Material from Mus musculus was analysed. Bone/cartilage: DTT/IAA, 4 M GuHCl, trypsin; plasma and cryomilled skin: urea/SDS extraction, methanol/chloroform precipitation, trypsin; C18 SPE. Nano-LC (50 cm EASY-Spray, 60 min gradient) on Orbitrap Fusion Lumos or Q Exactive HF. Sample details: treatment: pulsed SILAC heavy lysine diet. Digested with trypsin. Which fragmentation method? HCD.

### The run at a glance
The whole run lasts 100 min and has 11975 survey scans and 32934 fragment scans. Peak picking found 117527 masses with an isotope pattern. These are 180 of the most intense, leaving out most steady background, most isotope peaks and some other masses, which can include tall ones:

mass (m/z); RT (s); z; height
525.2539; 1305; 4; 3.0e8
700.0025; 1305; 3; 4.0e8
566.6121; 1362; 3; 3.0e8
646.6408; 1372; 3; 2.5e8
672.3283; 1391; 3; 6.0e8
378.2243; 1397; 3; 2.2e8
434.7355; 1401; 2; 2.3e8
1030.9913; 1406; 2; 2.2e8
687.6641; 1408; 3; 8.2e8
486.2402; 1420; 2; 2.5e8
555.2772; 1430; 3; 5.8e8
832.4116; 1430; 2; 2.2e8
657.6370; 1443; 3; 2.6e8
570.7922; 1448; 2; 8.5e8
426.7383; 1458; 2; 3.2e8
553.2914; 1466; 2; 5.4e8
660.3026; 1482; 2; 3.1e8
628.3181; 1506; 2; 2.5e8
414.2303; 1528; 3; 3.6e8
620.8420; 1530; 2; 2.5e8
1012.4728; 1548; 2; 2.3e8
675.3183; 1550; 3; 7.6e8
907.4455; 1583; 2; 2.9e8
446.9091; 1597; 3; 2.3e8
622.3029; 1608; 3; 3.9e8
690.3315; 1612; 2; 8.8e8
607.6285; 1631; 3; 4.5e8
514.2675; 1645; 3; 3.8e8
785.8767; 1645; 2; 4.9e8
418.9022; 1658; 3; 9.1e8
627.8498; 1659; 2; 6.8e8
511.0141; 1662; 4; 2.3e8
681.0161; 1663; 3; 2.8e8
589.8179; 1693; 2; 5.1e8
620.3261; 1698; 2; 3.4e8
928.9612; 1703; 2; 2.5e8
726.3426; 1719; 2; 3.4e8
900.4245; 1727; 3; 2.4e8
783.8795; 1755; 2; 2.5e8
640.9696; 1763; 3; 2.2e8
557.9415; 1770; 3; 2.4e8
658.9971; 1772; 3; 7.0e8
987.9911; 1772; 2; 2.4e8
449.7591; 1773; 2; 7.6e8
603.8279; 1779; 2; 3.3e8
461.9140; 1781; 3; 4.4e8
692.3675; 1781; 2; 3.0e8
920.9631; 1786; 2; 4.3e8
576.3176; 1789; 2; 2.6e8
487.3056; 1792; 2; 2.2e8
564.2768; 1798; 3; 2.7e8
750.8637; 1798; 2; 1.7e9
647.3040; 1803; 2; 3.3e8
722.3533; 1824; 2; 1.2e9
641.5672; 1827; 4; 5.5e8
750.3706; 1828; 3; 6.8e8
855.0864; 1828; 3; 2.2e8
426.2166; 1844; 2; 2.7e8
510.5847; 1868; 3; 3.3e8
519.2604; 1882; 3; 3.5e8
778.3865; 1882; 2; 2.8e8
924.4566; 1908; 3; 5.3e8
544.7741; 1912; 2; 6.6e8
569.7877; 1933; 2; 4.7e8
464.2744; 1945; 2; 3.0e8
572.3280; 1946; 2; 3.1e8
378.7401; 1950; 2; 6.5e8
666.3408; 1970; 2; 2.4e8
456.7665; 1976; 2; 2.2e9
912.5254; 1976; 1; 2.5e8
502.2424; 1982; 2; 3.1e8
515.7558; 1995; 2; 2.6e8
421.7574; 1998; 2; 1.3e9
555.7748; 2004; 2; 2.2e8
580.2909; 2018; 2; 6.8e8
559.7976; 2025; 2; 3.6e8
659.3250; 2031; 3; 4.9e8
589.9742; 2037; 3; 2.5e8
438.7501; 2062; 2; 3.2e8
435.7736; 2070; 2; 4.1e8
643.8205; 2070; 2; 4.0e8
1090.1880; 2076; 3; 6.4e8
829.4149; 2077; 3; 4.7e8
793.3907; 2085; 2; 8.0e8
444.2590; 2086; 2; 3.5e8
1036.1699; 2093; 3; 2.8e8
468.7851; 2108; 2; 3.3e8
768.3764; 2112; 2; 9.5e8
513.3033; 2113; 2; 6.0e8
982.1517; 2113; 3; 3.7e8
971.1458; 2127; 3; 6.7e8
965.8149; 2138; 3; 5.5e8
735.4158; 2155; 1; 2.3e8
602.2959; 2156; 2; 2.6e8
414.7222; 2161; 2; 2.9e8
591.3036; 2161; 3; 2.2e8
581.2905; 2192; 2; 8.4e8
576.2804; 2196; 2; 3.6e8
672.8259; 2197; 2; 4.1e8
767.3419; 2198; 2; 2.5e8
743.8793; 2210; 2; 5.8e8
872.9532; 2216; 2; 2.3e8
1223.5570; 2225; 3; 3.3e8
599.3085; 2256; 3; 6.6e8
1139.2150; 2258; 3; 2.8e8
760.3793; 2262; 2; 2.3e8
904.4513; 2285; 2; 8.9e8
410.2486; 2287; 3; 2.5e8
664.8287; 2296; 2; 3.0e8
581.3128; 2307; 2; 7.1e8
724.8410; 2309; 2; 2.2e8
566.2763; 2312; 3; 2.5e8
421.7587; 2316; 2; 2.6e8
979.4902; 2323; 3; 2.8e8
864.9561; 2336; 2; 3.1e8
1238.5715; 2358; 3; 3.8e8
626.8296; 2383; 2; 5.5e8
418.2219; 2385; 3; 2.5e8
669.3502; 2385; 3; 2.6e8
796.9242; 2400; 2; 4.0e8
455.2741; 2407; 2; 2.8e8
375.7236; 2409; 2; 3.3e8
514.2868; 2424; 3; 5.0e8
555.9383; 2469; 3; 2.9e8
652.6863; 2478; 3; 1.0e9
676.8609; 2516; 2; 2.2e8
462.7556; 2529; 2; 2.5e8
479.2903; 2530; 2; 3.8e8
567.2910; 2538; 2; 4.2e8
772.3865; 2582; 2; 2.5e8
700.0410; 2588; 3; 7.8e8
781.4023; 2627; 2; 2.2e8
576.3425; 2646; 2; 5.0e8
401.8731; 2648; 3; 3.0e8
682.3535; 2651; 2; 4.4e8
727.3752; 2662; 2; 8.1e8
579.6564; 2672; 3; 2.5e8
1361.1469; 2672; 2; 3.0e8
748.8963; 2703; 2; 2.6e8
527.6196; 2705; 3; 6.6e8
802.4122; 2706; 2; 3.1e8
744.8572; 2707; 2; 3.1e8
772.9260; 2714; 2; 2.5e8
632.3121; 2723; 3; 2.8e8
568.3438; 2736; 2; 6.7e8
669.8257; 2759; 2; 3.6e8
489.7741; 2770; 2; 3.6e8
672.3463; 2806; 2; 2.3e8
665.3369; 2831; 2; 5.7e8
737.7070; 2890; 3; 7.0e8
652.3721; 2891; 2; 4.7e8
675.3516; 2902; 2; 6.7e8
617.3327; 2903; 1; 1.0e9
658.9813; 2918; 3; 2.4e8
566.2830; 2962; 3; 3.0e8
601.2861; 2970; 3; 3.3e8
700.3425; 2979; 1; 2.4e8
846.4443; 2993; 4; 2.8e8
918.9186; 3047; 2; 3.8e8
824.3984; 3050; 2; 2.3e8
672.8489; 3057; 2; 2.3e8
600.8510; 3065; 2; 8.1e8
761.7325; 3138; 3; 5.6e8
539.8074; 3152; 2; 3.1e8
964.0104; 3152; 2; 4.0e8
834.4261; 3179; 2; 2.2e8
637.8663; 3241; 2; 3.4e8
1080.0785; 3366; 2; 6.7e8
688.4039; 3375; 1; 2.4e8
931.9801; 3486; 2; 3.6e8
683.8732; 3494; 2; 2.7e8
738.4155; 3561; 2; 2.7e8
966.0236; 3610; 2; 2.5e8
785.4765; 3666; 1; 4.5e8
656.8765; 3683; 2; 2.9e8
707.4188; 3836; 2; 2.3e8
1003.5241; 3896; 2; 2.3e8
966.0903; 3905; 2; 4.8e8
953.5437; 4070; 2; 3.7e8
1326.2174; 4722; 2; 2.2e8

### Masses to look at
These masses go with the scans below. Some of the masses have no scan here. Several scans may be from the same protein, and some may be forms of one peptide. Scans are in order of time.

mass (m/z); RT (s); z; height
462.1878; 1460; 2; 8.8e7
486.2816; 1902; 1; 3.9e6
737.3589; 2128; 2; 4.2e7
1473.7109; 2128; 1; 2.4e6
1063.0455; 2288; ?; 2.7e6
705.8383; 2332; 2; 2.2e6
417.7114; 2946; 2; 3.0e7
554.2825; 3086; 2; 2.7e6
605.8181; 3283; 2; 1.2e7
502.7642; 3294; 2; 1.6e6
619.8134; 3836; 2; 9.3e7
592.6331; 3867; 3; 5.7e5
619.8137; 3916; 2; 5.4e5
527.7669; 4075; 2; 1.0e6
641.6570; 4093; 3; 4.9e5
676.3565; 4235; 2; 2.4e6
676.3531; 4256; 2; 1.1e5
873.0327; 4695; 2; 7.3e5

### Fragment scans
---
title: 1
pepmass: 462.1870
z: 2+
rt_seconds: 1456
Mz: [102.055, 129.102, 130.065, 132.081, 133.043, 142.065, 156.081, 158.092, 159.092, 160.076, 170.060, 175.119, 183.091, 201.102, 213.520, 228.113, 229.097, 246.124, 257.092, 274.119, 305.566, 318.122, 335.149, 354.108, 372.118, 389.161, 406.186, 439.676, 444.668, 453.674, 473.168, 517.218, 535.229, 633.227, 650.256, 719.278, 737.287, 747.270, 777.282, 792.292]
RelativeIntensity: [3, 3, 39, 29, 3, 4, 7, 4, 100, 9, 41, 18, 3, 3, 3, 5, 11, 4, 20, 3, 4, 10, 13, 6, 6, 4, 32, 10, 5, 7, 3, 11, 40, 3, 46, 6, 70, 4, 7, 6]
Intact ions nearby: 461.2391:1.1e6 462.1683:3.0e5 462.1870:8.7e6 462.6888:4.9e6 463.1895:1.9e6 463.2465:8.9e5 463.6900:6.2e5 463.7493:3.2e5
Annotation: 175.119 y1+ +R, 335.149 y2+ +C[Carbamidomethyl], 406.186 y3+ +A, 535.229 y4+ +E, 650.256 y5+ +D, 737.287 y6+ +S, 274.119 b2+ +WS, 158.092 y1-NH3+, 318.122 y2-NH3+, 389.161 y3-NH3+, 517.218 y4-H2O+, 633.227 y5-NH3+, 719.278 y6-H2O+, 246.124 a2+, 453.674 p-NH3++, 102.055 immonium E, 133.043 immonium C(cam), 159.092 immonium W
Leading candidate: WSDEAC[Carbamidomethyl]R - near certain, 99%
Protein: C-type lectin domain family 3 member A (Clec3a, Q9EPW4)

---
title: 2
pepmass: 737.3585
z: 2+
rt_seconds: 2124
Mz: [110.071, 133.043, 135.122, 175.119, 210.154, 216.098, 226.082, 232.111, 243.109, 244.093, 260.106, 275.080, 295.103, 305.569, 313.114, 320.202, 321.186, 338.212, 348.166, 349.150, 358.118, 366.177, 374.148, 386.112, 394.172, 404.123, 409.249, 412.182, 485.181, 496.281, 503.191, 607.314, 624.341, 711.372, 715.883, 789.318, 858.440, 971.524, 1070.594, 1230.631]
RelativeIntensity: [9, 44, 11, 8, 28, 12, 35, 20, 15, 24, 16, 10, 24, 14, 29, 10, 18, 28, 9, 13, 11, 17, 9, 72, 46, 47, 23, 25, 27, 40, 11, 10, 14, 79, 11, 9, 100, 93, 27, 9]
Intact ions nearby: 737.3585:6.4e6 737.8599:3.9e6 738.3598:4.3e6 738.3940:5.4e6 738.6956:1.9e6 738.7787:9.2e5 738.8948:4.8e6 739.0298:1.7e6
Annotation: 210.154 y2+ +GK[Label:13C(6)], 338.212 y3+ +Q, 409.249 y4+ +A, 496.281 y5+ +S, 624.341 y6+ +Q, 711.372 y7+ +S, 858.440 y8+ +F, 971.524 y9+ +L, 1070.594 y10+ +V, 1230.631 y11+ +C[Carbamidomethyl], 244.093 b2+ +EN, 404.123 b3+ +C[Carbamidomethyl], 503.191 b4+ +V, 135.122 y1-H2O+, 320.202 y3-H2O+, 321.186 y3-NH3+, 607.314 y6-NH3+, 226.082 b2-H2O+, 386.112 b3-H2O+, 485.181 b4-H2O+, 216.098 a2+, 232.111 int. C[Carbamidomethyl]V-CO, 260.106 int. C[Carbamidomethyl]V, 275.080 int. NC[Carbamidomethyl], 374.148 int. NC[Carbamidomethyl]V, 133.043 immonium C(cam)
Leading candidate: ENC[Carbamidomethyl]VLFSQSAQGK[Label:13C(6)] - near certain, 99%
Protein: C-type lectin domain family 3 member A (Clec3a, Q9EPW4)

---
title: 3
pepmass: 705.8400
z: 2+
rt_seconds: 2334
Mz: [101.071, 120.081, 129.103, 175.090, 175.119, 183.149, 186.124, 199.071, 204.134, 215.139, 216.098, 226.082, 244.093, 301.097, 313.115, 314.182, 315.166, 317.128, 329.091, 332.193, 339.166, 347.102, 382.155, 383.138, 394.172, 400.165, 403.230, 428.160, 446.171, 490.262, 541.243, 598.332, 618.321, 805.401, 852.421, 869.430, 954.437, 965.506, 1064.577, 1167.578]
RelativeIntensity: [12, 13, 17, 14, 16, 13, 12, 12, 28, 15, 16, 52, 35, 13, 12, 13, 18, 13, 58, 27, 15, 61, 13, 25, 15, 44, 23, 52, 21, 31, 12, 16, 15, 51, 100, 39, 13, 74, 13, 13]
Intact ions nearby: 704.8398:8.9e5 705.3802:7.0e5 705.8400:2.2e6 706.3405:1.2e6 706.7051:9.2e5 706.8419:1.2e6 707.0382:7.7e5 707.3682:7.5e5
Annotation: 204.134 y2+ +GK, 332.193 y3+ +Q, 403.230 y4+ +A, 490.262 y5+ +S, 618.321 y6+ +Q, 852.421 y8+ +FS, 965.506 y9+ +L, 1064.577 y10+ +V, 1167.578 y11+ +C, 244.093 b2+ +EN, 347.102 b3+ +C, 446.171 b4+ +V, 129.103 y1-H2O+, 186.124 y2-H2O+, 314.182 y3-H2O+, 315.166 y3-NH3+, 226.082 b2-H2O+, 329.091 b3-H2O+, 428.160 b4-H2O+, 541.243 b5-H2O+, 216.098 a2+, 317.128 int. NCV, 101.071 immonium Q, 120.081 immonium F
Leading candidate: ENCVLFSQSAQGK - near certain, 99%
Protein: C-type lectin domain family 3 member A (Clec3a, Q9EPW4)

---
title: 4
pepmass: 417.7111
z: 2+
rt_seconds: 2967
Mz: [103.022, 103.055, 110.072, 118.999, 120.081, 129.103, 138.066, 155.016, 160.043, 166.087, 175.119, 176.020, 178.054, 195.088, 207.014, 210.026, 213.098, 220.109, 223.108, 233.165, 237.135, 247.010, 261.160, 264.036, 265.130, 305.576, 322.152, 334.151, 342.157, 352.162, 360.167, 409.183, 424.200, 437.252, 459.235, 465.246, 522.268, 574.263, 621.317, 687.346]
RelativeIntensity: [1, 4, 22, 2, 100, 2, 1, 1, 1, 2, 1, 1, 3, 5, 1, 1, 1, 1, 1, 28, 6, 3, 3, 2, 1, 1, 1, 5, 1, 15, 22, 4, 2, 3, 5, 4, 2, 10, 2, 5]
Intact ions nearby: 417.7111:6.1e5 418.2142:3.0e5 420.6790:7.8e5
Annotation: 166.087 y1+ +F, 223.108 y2+ +G, 360.167 y3+ +H, 459.235 y4+ +V, 574.263 y5+ +D, 687.346 y6+ +L, 261.160 b2+ +FL, 342.157 y3-H2O+, 233.165 a2+, 195.088 int. HG, 237.135 int. VH, 352.162 int. DVH, 409.183 int. DVHG, 465.246 int. LDVH, 110.072 immonium H, 120.081 immonium F
Leading candidate: FLDVHGF - near certain, 99%
Protein: C-type lectin domain family 3 member A (Clec3a, Q9EPW4)

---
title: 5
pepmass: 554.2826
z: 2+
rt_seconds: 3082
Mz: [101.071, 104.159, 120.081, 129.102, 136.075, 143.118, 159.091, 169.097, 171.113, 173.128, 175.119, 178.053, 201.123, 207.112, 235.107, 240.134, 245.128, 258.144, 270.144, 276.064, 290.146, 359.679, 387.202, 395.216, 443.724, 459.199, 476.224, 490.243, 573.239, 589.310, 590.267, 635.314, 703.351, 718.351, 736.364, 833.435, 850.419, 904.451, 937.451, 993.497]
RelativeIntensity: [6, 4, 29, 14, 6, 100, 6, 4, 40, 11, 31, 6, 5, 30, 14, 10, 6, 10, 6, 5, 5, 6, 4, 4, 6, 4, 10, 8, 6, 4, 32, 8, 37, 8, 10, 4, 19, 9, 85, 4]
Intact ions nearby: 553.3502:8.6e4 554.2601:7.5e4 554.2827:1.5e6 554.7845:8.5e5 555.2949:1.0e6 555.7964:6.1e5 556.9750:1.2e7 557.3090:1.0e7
Annotation: 175.119 y1+ +R, 290.146 y2+ +D, 476.224 y3+ +W, 590.267 y4+ +N, 703.351 y5+ +L, 850.419 y6+ +F, 937.451 y7+ +S, 171.113 b2+ +AV, 258.144 b3+ +S, 459.199 y3-NH3+, 573.239 y4-NH3+, 240.134 b3-H2O+, 387.202 b4-H2O+, 143.118 a2+, 207.112 int. SF-CO, 235.107 int. SF, 120.081 immonium F, 159.091 immonium W
Leading candidate: AVSFLNWDR - near certain, 99%
Protein: C-type lectin domain family 3 member A (Clec3a, Q9EPW4)

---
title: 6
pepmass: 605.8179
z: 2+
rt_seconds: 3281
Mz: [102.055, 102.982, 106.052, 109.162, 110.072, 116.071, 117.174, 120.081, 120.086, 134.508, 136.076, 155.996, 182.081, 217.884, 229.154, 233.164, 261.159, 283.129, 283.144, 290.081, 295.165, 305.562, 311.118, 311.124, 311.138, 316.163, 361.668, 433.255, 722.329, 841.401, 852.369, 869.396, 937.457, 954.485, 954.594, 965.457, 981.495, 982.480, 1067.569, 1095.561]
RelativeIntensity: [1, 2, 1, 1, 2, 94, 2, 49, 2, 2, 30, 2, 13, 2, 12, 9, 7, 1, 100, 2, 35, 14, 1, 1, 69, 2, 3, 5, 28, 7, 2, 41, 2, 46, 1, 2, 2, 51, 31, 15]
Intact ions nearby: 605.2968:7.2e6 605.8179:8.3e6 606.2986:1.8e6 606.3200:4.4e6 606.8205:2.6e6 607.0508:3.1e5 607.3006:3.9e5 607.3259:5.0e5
Annotation: 116.071 y1+ +P, 229.154 y2+ +I, 433.255 b3+ +RYI, 722.329 b5+ +C[Carbamidomethyl]E, 361.668 b5++, 869.396 b6+ +F, 982.480 b7+ +I, 1095.561 b8+ +I, 852.369 b6-NH3+, 965.457 b7-NH3+, 841.401 a6+, 954.485 a7+, 1067.569 a8+, 233.164 int. FI-CO, 261.159 int. FI, 290.081 int. C[Carbamidomethyl]E, 102.055 immonium E, 120.081 immonium F, 136.076 immonium Y
Leading candidate: RYIC[Carbamidomethyl]EFIIP - near certain, 99%
Protein: C-type lectin domain family 3 member A (Clec3a, Q9EPW4)

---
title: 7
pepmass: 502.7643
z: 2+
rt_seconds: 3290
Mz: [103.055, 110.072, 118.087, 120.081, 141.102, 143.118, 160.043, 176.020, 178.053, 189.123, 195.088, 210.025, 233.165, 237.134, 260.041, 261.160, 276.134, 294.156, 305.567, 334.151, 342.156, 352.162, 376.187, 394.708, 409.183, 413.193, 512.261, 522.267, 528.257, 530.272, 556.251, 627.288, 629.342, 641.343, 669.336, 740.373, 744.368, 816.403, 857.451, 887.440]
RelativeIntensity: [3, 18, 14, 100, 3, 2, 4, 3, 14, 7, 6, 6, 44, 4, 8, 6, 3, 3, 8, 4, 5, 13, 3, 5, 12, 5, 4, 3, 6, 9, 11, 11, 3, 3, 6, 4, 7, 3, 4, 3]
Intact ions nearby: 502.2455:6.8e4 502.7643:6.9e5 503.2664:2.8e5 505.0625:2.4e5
Compared with scan 4, this peptide measures about 170.11 Da heavier. Shared peaks include scan 4's b2+. Shifted by that mass: that scan's y3+ to 530.272 (y5+ here), y4+ to 629.342 (y6+ here), y5+ to 744.368 (y7+ here), y6+ to 857.451 (y8+ here).
Annotation: 118.087 y1+ +V, 189.123 y2+ +A, 530.272 y5+ +HGF, 629.342 y6+ +V, 744.368 y7+ +D, 857.451 y8+ +L, 261.160 b2+ +FL, 376.187 b3+ +D, 669.336 b6+ +VHG, 816.403 b7+ +F, 887.440 b8+ +A, 233.165 a2+, 641.343 a6+, 195.088 int. HG, 237.134 int. VH, 276.134 int. GFA, 294.156 int. VHG, 342.156 int. HGF, 352.162 int. DVH, 409.183 int. DVHG, 413.193 int. HGFA, 110.072 immonium H, 120.081 immonium F
Leading candidate: FLDVHGFAV - near certain, 99%
Protein: C-type lectin domain family 3 member A (Clec3a, Q9EPW4)

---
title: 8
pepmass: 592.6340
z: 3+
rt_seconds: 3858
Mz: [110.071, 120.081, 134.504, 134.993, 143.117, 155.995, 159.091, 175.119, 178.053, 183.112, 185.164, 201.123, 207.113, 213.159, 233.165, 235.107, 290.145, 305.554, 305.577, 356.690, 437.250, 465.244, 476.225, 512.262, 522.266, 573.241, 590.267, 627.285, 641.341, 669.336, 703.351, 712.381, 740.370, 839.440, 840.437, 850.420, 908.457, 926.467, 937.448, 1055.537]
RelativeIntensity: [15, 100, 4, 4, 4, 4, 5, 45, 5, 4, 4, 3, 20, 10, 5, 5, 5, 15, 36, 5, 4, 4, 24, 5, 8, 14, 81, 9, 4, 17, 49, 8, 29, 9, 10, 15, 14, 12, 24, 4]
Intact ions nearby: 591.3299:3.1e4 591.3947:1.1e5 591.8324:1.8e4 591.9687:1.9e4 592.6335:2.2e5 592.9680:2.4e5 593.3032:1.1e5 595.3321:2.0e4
Against scan 5, the neutral mass is about 668.33 Da heavier. Shared peaks include scan 5's y1+, y2+, y3+, y4+, y5+, y6+ and y7+. Moved by the same mass: scan 5's b2+ to 839.440 (b8+ here), b3+ to 926.467 (b9+ here).
Annotation: 175.119 y1+ +R, 290.145 y2+ +D, 476.225 y3+ +W, 590.267 y4+ +N, 703.351 y5+ +L, 850.420 y6+ +F, 937.448 y7+ +S, 465.244 b4+, 522.266 b5+ +G, 669.336 b6+ +F, 740.370 b7+ +A, 839.440 b8+ +V, 926.467 b9+ +S, 573.241 y4-NH3+, 908.457 b9-H2O+, 1055.537 b10-H2O+, 201.123 a2+, 437.250 a4+, 641.341 a6+, 712.381 a7+, 207.113 int. SF-CO, 235.107 int. SF, 110.071 immonium H, 120.081 immonium F, 159.091 immonium W, 840.437 b8+ isotope
Leading candidate: LDVHGFAVSFLNWDR - near certain, 98%
Protein: C-type lectin domain family 3 member A (Clec3a, Q9EPW4)

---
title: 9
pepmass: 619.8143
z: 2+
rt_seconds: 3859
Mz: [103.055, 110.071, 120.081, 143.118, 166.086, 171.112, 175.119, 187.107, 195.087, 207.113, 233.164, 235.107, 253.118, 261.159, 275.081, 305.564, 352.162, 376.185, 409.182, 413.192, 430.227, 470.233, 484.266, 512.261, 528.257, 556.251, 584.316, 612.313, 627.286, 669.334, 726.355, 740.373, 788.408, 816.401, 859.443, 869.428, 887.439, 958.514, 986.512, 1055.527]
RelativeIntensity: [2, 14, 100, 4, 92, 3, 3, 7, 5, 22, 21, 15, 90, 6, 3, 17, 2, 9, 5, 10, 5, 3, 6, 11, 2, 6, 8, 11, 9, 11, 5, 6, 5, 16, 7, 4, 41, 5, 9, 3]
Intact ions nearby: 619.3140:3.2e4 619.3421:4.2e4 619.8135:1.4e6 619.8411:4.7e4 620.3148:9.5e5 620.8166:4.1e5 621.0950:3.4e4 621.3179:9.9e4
Compared with scan 7, the neutral mass is about 234.10 Da heavier. The peaks in common include that scan's b2+, b3+, b6+, b7+ and b8+.
Annotation: 166.086 y1+ +F, 253.118 y2+ +S, 261.159 b2+ +FL, 376.185 b3+ +D, 612.313 b5+ +VH, 669.334 b6+ +G, 816.401 b7+ +F, 887.439 b8+ +A, 986.512 b9+ +V, 235.107 y2-H2O+, 869.428 b8-H2O+, 1055.527 b10-H2O+, 233.164 a2+, 584.316 a5+, 788.408 a7+, 859.443 a8+, 958.514 a9+, 143.118 int. AV-CO, 171.112 int. AV, 187.107 int. VS, 195.087 int. HG, 352.162 int. DVH, 409.182 int. DVHG, 413.192 int. HGFA, 110.071 immonium H, 120.081 immonium F
Leading candidate: FLDVHGFAVSF - near certain, 99%
Protein: C-type lectin domain family 3 member A (Clec3a, Q9EPW4)

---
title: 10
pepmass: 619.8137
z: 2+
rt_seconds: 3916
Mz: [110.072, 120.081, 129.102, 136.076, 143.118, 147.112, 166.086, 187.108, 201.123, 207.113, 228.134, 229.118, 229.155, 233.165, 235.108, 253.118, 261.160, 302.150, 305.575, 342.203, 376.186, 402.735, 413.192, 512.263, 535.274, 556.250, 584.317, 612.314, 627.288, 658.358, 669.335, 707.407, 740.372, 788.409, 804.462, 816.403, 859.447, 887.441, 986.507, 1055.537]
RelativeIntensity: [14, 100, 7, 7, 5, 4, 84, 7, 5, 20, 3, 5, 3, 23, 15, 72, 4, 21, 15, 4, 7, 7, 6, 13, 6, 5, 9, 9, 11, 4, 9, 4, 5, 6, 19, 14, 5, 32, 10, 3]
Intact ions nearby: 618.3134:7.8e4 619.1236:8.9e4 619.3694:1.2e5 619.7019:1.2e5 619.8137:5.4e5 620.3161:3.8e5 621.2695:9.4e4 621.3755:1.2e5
Same precursor as scan 9. The peaks in common include that scan's b3+, b5+, b6+, b7+, b8+, b9+, y1+ and y2+.
Annotation: 166.086 y1+ +F, 253.118 y2+ +S, 261.160 b2+ +FL, 376.186 b3+ +D, 612.314 b5+ +VH, 669.335 b6+ +G, 816.403 b7+ +F, 887.441 b8+ +A, 986.507 b9+ +V, 235.108 y2-H2O+, 1055.537 b10-H2O+, 233.165 a2+, 584.317 a5+, 788.409 a7+, 859.447 a8+, 187.108 int. VS, 201.123 int. LD-CO, 229.118 int. LD, 413.192 int. HGFA, 110.072 immonium H, 120.081 immonium F
Leading candidate: FLDVHGFAVSF - near certain, 99%
Protein: C-type lectin domain family 3 member A (Clec3a, Q9EPW4)

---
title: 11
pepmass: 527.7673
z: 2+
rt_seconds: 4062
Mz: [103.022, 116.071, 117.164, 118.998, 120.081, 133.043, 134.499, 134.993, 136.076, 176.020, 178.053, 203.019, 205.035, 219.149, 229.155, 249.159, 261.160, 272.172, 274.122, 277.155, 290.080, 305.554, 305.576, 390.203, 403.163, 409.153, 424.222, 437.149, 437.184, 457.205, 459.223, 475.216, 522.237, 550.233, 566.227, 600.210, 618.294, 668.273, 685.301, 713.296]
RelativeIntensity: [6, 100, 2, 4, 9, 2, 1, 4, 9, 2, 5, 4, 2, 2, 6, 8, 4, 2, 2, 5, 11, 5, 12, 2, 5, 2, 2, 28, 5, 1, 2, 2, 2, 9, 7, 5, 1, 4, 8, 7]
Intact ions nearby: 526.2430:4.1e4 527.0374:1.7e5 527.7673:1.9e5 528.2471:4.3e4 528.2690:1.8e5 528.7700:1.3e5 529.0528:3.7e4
Compared with scan 6, the neutral mass is about 156.10 Da lighter. The peaks in common include that scan's y1+ and y2+. Shifted by that mass: that scan's b3+ to 277.155 (b2+ here), b5+ to 566.227 (b4+ here), b6+ to 713.296 (b5+ here).
Annotation: 116.071 y1+ +P, 229.155 y2+ +I, 277.155 b2+ +YI, 437.184 b3+ +C[Carbamidomethyl], 566.227 b4+ +E, 713.296 b5+ +F, 249.159 a2+, 685.301 a5+, 261.160 int. FI, 274.122 int. IC[Carbamidomethyl], 290.080 int. C[Carbamidomethyl]E, 390.203 int. EFI, 403.163 int. IC[Carbamidomethyl]E, 437.149 int. C[Carbamidomethyl]EF, 550.233 int. IC[Carbamidomethyl]EF, 120.081 immonium F, 133.043 immonium C(cam), 136.076 immonium Y
Leading candidate: YIC[Carbamidomethyl]EFIIP - near certain, 99%
Protein: C-type lectin domain family 3 member A (Clec3a, Q9EPW4)

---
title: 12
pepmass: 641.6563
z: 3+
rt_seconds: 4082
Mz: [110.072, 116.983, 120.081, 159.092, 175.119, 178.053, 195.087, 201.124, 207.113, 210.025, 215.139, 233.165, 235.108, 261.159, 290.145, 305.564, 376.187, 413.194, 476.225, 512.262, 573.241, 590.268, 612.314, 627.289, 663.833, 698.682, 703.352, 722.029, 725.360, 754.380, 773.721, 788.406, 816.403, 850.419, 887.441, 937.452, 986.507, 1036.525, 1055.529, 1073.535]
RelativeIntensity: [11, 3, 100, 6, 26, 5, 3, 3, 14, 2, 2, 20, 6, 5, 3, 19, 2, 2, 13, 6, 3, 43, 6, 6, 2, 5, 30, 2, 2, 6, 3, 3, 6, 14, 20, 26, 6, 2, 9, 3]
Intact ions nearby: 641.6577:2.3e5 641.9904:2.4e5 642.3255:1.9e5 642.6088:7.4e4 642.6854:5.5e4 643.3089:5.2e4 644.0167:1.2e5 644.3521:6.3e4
Against scan 8, the neutral mass is about 147.07 Da heavier. Recurring here: that scan's y1+, y2+, y3+, y4+, y5+, y6+ and y7+. Moved by the same mass: scan 8's b4+ to 612.314 (b5+ here), b6+ to 816.403 (b7+ here), b7+ to 887.441 (b8+ here), b8+ to 986.507 (b9+ here), b9+ to 1073.535 (b10+ here).
Annotation: 175.119 y1+ +R, 290.145 y2+ +D, 476.225 y3+ +W, 590.268 y4+ +N, 703.352 y5+ +L, 850.419 y6+ +F, 937.452 y7+ +S, 1036.525 y8+ +V, 261.159 b2+ +FL, 376.187 b3+ +D, 612.314 b5+ +VH, 816.403 b7+ +GF, 887.441 b8+ +A, 986.507 b9+ +V, 1073.535 b10+ +S, 573.241 y4-NH3+, 1055.529 b10-H2O+, 233.165 a2+, 788.406 a7+, 195.087 int. HG, 207.113 int. SF-CO, 235.108 int. SF, 413.194 int. HGFA, 110.072 immonium H, 120.081 immonium F, 159.092 immonium W
Leading candidate: FLDVHGFAVSFLNWDR - near certain, 99%
Protein: C-type lectin domain family 3 member A (Clec3a, Q9EPW4)

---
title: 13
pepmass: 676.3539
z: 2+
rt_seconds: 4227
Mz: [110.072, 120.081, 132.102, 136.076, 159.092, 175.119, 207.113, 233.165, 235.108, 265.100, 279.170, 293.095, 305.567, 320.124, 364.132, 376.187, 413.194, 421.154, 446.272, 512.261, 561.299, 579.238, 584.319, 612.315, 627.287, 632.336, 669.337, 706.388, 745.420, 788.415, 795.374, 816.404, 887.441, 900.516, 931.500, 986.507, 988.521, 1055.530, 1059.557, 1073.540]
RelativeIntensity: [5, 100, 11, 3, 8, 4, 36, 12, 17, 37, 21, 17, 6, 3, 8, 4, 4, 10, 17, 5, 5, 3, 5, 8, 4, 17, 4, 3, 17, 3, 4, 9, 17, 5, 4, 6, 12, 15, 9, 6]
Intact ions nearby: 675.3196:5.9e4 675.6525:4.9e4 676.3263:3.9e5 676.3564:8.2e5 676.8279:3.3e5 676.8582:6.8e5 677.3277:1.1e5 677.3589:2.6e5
Relative to scan 9, this peptide measures about 113.08 Da heavier. The peaks in common include scan 9's b3+, b5+, b6+, b7+, b8+ and b9+. Shifted by that mass: that scan's y1+ to 279.170 (y2+ here).
Annotation: 132.102 y1+ +L, 279.170 y2+ +F, 376.187 b3+ +FLD, 612.315 b5+ +VH, 669.337 b6+ +G, 816.404 b7+ +F, 887.441 b8+ +A, 986.507 b9+ +V, 1073.540 b10+ +S, 1055.530 b10-H2O+, 233.165 a2+, 584.319 a5+, 207.113 int. SF-CO, 235.108 int. SF, 413.194 int. HGFA, 110.072 immonium H, 120.081 immonium F
Leading candidate: FLDVHGFAVSFL - near certain, 99%
Protein: C-type lectin domain family 3 member A (Clec3a, Q9EPW4)

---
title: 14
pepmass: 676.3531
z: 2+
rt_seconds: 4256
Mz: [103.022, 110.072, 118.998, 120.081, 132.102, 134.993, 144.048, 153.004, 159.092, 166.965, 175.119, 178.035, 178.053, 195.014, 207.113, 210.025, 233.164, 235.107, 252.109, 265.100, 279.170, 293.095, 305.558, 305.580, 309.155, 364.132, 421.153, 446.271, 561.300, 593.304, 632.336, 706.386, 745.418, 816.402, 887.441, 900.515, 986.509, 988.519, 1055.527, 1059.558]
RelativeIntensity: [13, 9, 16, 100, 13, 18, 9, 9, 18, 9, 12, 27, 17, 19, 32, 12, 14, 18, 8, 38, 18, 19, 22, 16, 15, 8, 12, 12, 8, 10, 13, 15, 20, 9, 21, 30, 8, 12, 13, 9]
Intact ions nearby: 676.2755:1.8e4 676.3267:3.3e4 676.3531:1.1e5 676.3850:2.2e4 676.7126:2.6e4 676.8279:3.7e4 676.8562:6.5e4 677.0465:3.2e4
The same precursor as scan 13 and at about the same time. The peaks in common include scan 13's b7+, b8+, b9+, y1+ and y2+.
Annotation: 132.102 y1+ +L, 279.170 y2+ +F, 816.402 b7+, 887.441 b8+ +A, 986.509 b9+ +V, 1055.527 b10-H2O+, 233.164 a2+, 110.072 immonium H, 120.081 immonium F
Leading candidate: FLDVHGFAVSFL - very likely, 85%
Protein: C-type lectin domain family 3 member A (Clec3a, Q9EPW4)

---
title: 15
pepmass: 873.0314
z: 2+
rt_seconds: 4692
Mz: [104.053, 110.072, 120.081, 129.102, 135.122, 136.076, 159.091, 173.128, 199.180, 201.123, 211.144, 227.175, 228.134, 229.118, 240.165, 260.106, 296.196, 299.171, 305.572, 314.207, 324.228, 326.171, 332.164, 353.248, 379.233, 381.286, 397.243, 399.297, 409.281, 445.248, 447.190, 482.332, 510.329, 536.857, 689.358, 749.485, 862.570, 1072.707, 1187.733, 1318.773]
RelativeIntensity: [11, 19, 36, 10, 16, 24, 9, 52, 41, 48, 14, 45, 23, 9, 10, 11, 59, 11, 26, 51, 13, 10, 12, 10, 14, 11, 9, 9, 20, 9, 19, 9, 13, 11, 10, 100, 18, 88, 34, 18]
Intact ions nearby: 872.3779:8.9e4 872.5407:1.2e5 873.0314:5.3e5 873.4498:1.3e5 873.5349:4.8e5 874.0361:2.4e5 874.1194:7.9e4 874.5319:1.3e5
Annotation: 240.165 y2+ +SK[Label:13C(6)], 353.248 y3+ +L, 749.485 y7+, 862.570 y8+ +L, 1072.707 y10+ +PL, 536.857 y10++, 1187.733 y11+ +D, 1318.773 y12+ +M, 227.175 b2+ +LL, 314.207 b3+ +S, 135.122 y1-H2O+, 296.196 b3-H2O+, 409.281 b4-H2O+, 199.180 a2+, 173.128 int. LS-CO, 201.123 int. LS, 211.144 int. PL, 324.228 int. PLL, 326.171 int. DPL, 332.164 int. SLM, 397.243 int. PLSV, 445.248 int. LSLM, 447.190 int. SLMD, 510.329 int. PLSVL, 104.053 immonium M
Leading candidate: LLSLMDPLLPLSVLSK[Label:13C(6)] - near certain, 99%
Protein: Hormone-sensitive lipase (Lipe, P54310)

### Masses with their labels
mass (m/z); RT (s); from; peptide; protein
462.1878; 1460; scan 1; WSDEAC[Carbamidomethyl]R; Clec3a
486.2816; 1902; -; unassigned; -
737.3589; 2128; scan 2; ENC[Carbamidomethyl]VLFSQSAQGK[Label:13C(6)]; Clec3a
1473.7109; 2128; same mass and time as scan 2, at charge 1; ENC[Carbamidomethyl]VLFSQSAQGK[Label:13C(6)]; Clec3a
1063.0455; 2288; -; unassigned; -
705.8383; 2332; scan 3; ENCVLFSQSAQGK; Clec3a
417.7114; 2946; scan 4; FLDVHGF; Clec3a
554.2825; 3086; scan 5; AVSFLNWDR; Clec3a
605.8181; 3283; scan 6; RYIC[Carbamidomethyl]EFIIP; Clec3a
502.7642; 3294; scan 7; FLDVHGFAV; Clec3a
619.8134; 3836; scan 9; FLDVHGFAVSF; Clec3a
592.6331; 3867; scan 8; LDVHGFAVSFLNWDR; Clec3a
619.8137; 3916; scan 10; FLDVHGFAVSF; Clec3a
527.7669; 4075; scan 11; YIC[Carbamidomethyl]EFIIP; Clec3a
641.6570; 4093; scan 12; FLDVHGFAVSFLNWDR; Clec3a
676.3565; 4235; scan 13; FLDVHGFAVSFL; Clec3a
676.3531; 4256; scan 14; FLDVHGFAVSFL; Clec3a
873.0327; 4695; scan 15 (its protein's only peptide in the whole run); LLSLMDPLLPLSVLSK[Label:13C(6)]; Lipe (rests on one peptide)

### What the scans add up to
- Scans 1, 2, 3, 4, 5, 6, 7, 8, 9, 10, 11, 12, 13 and 14: 11 peptides of C-type lectin domain family 3 member A (Clec3a, Q9EPW4). These scans cover residues 141-156, 165-184 and 188-196 of its 196 residues.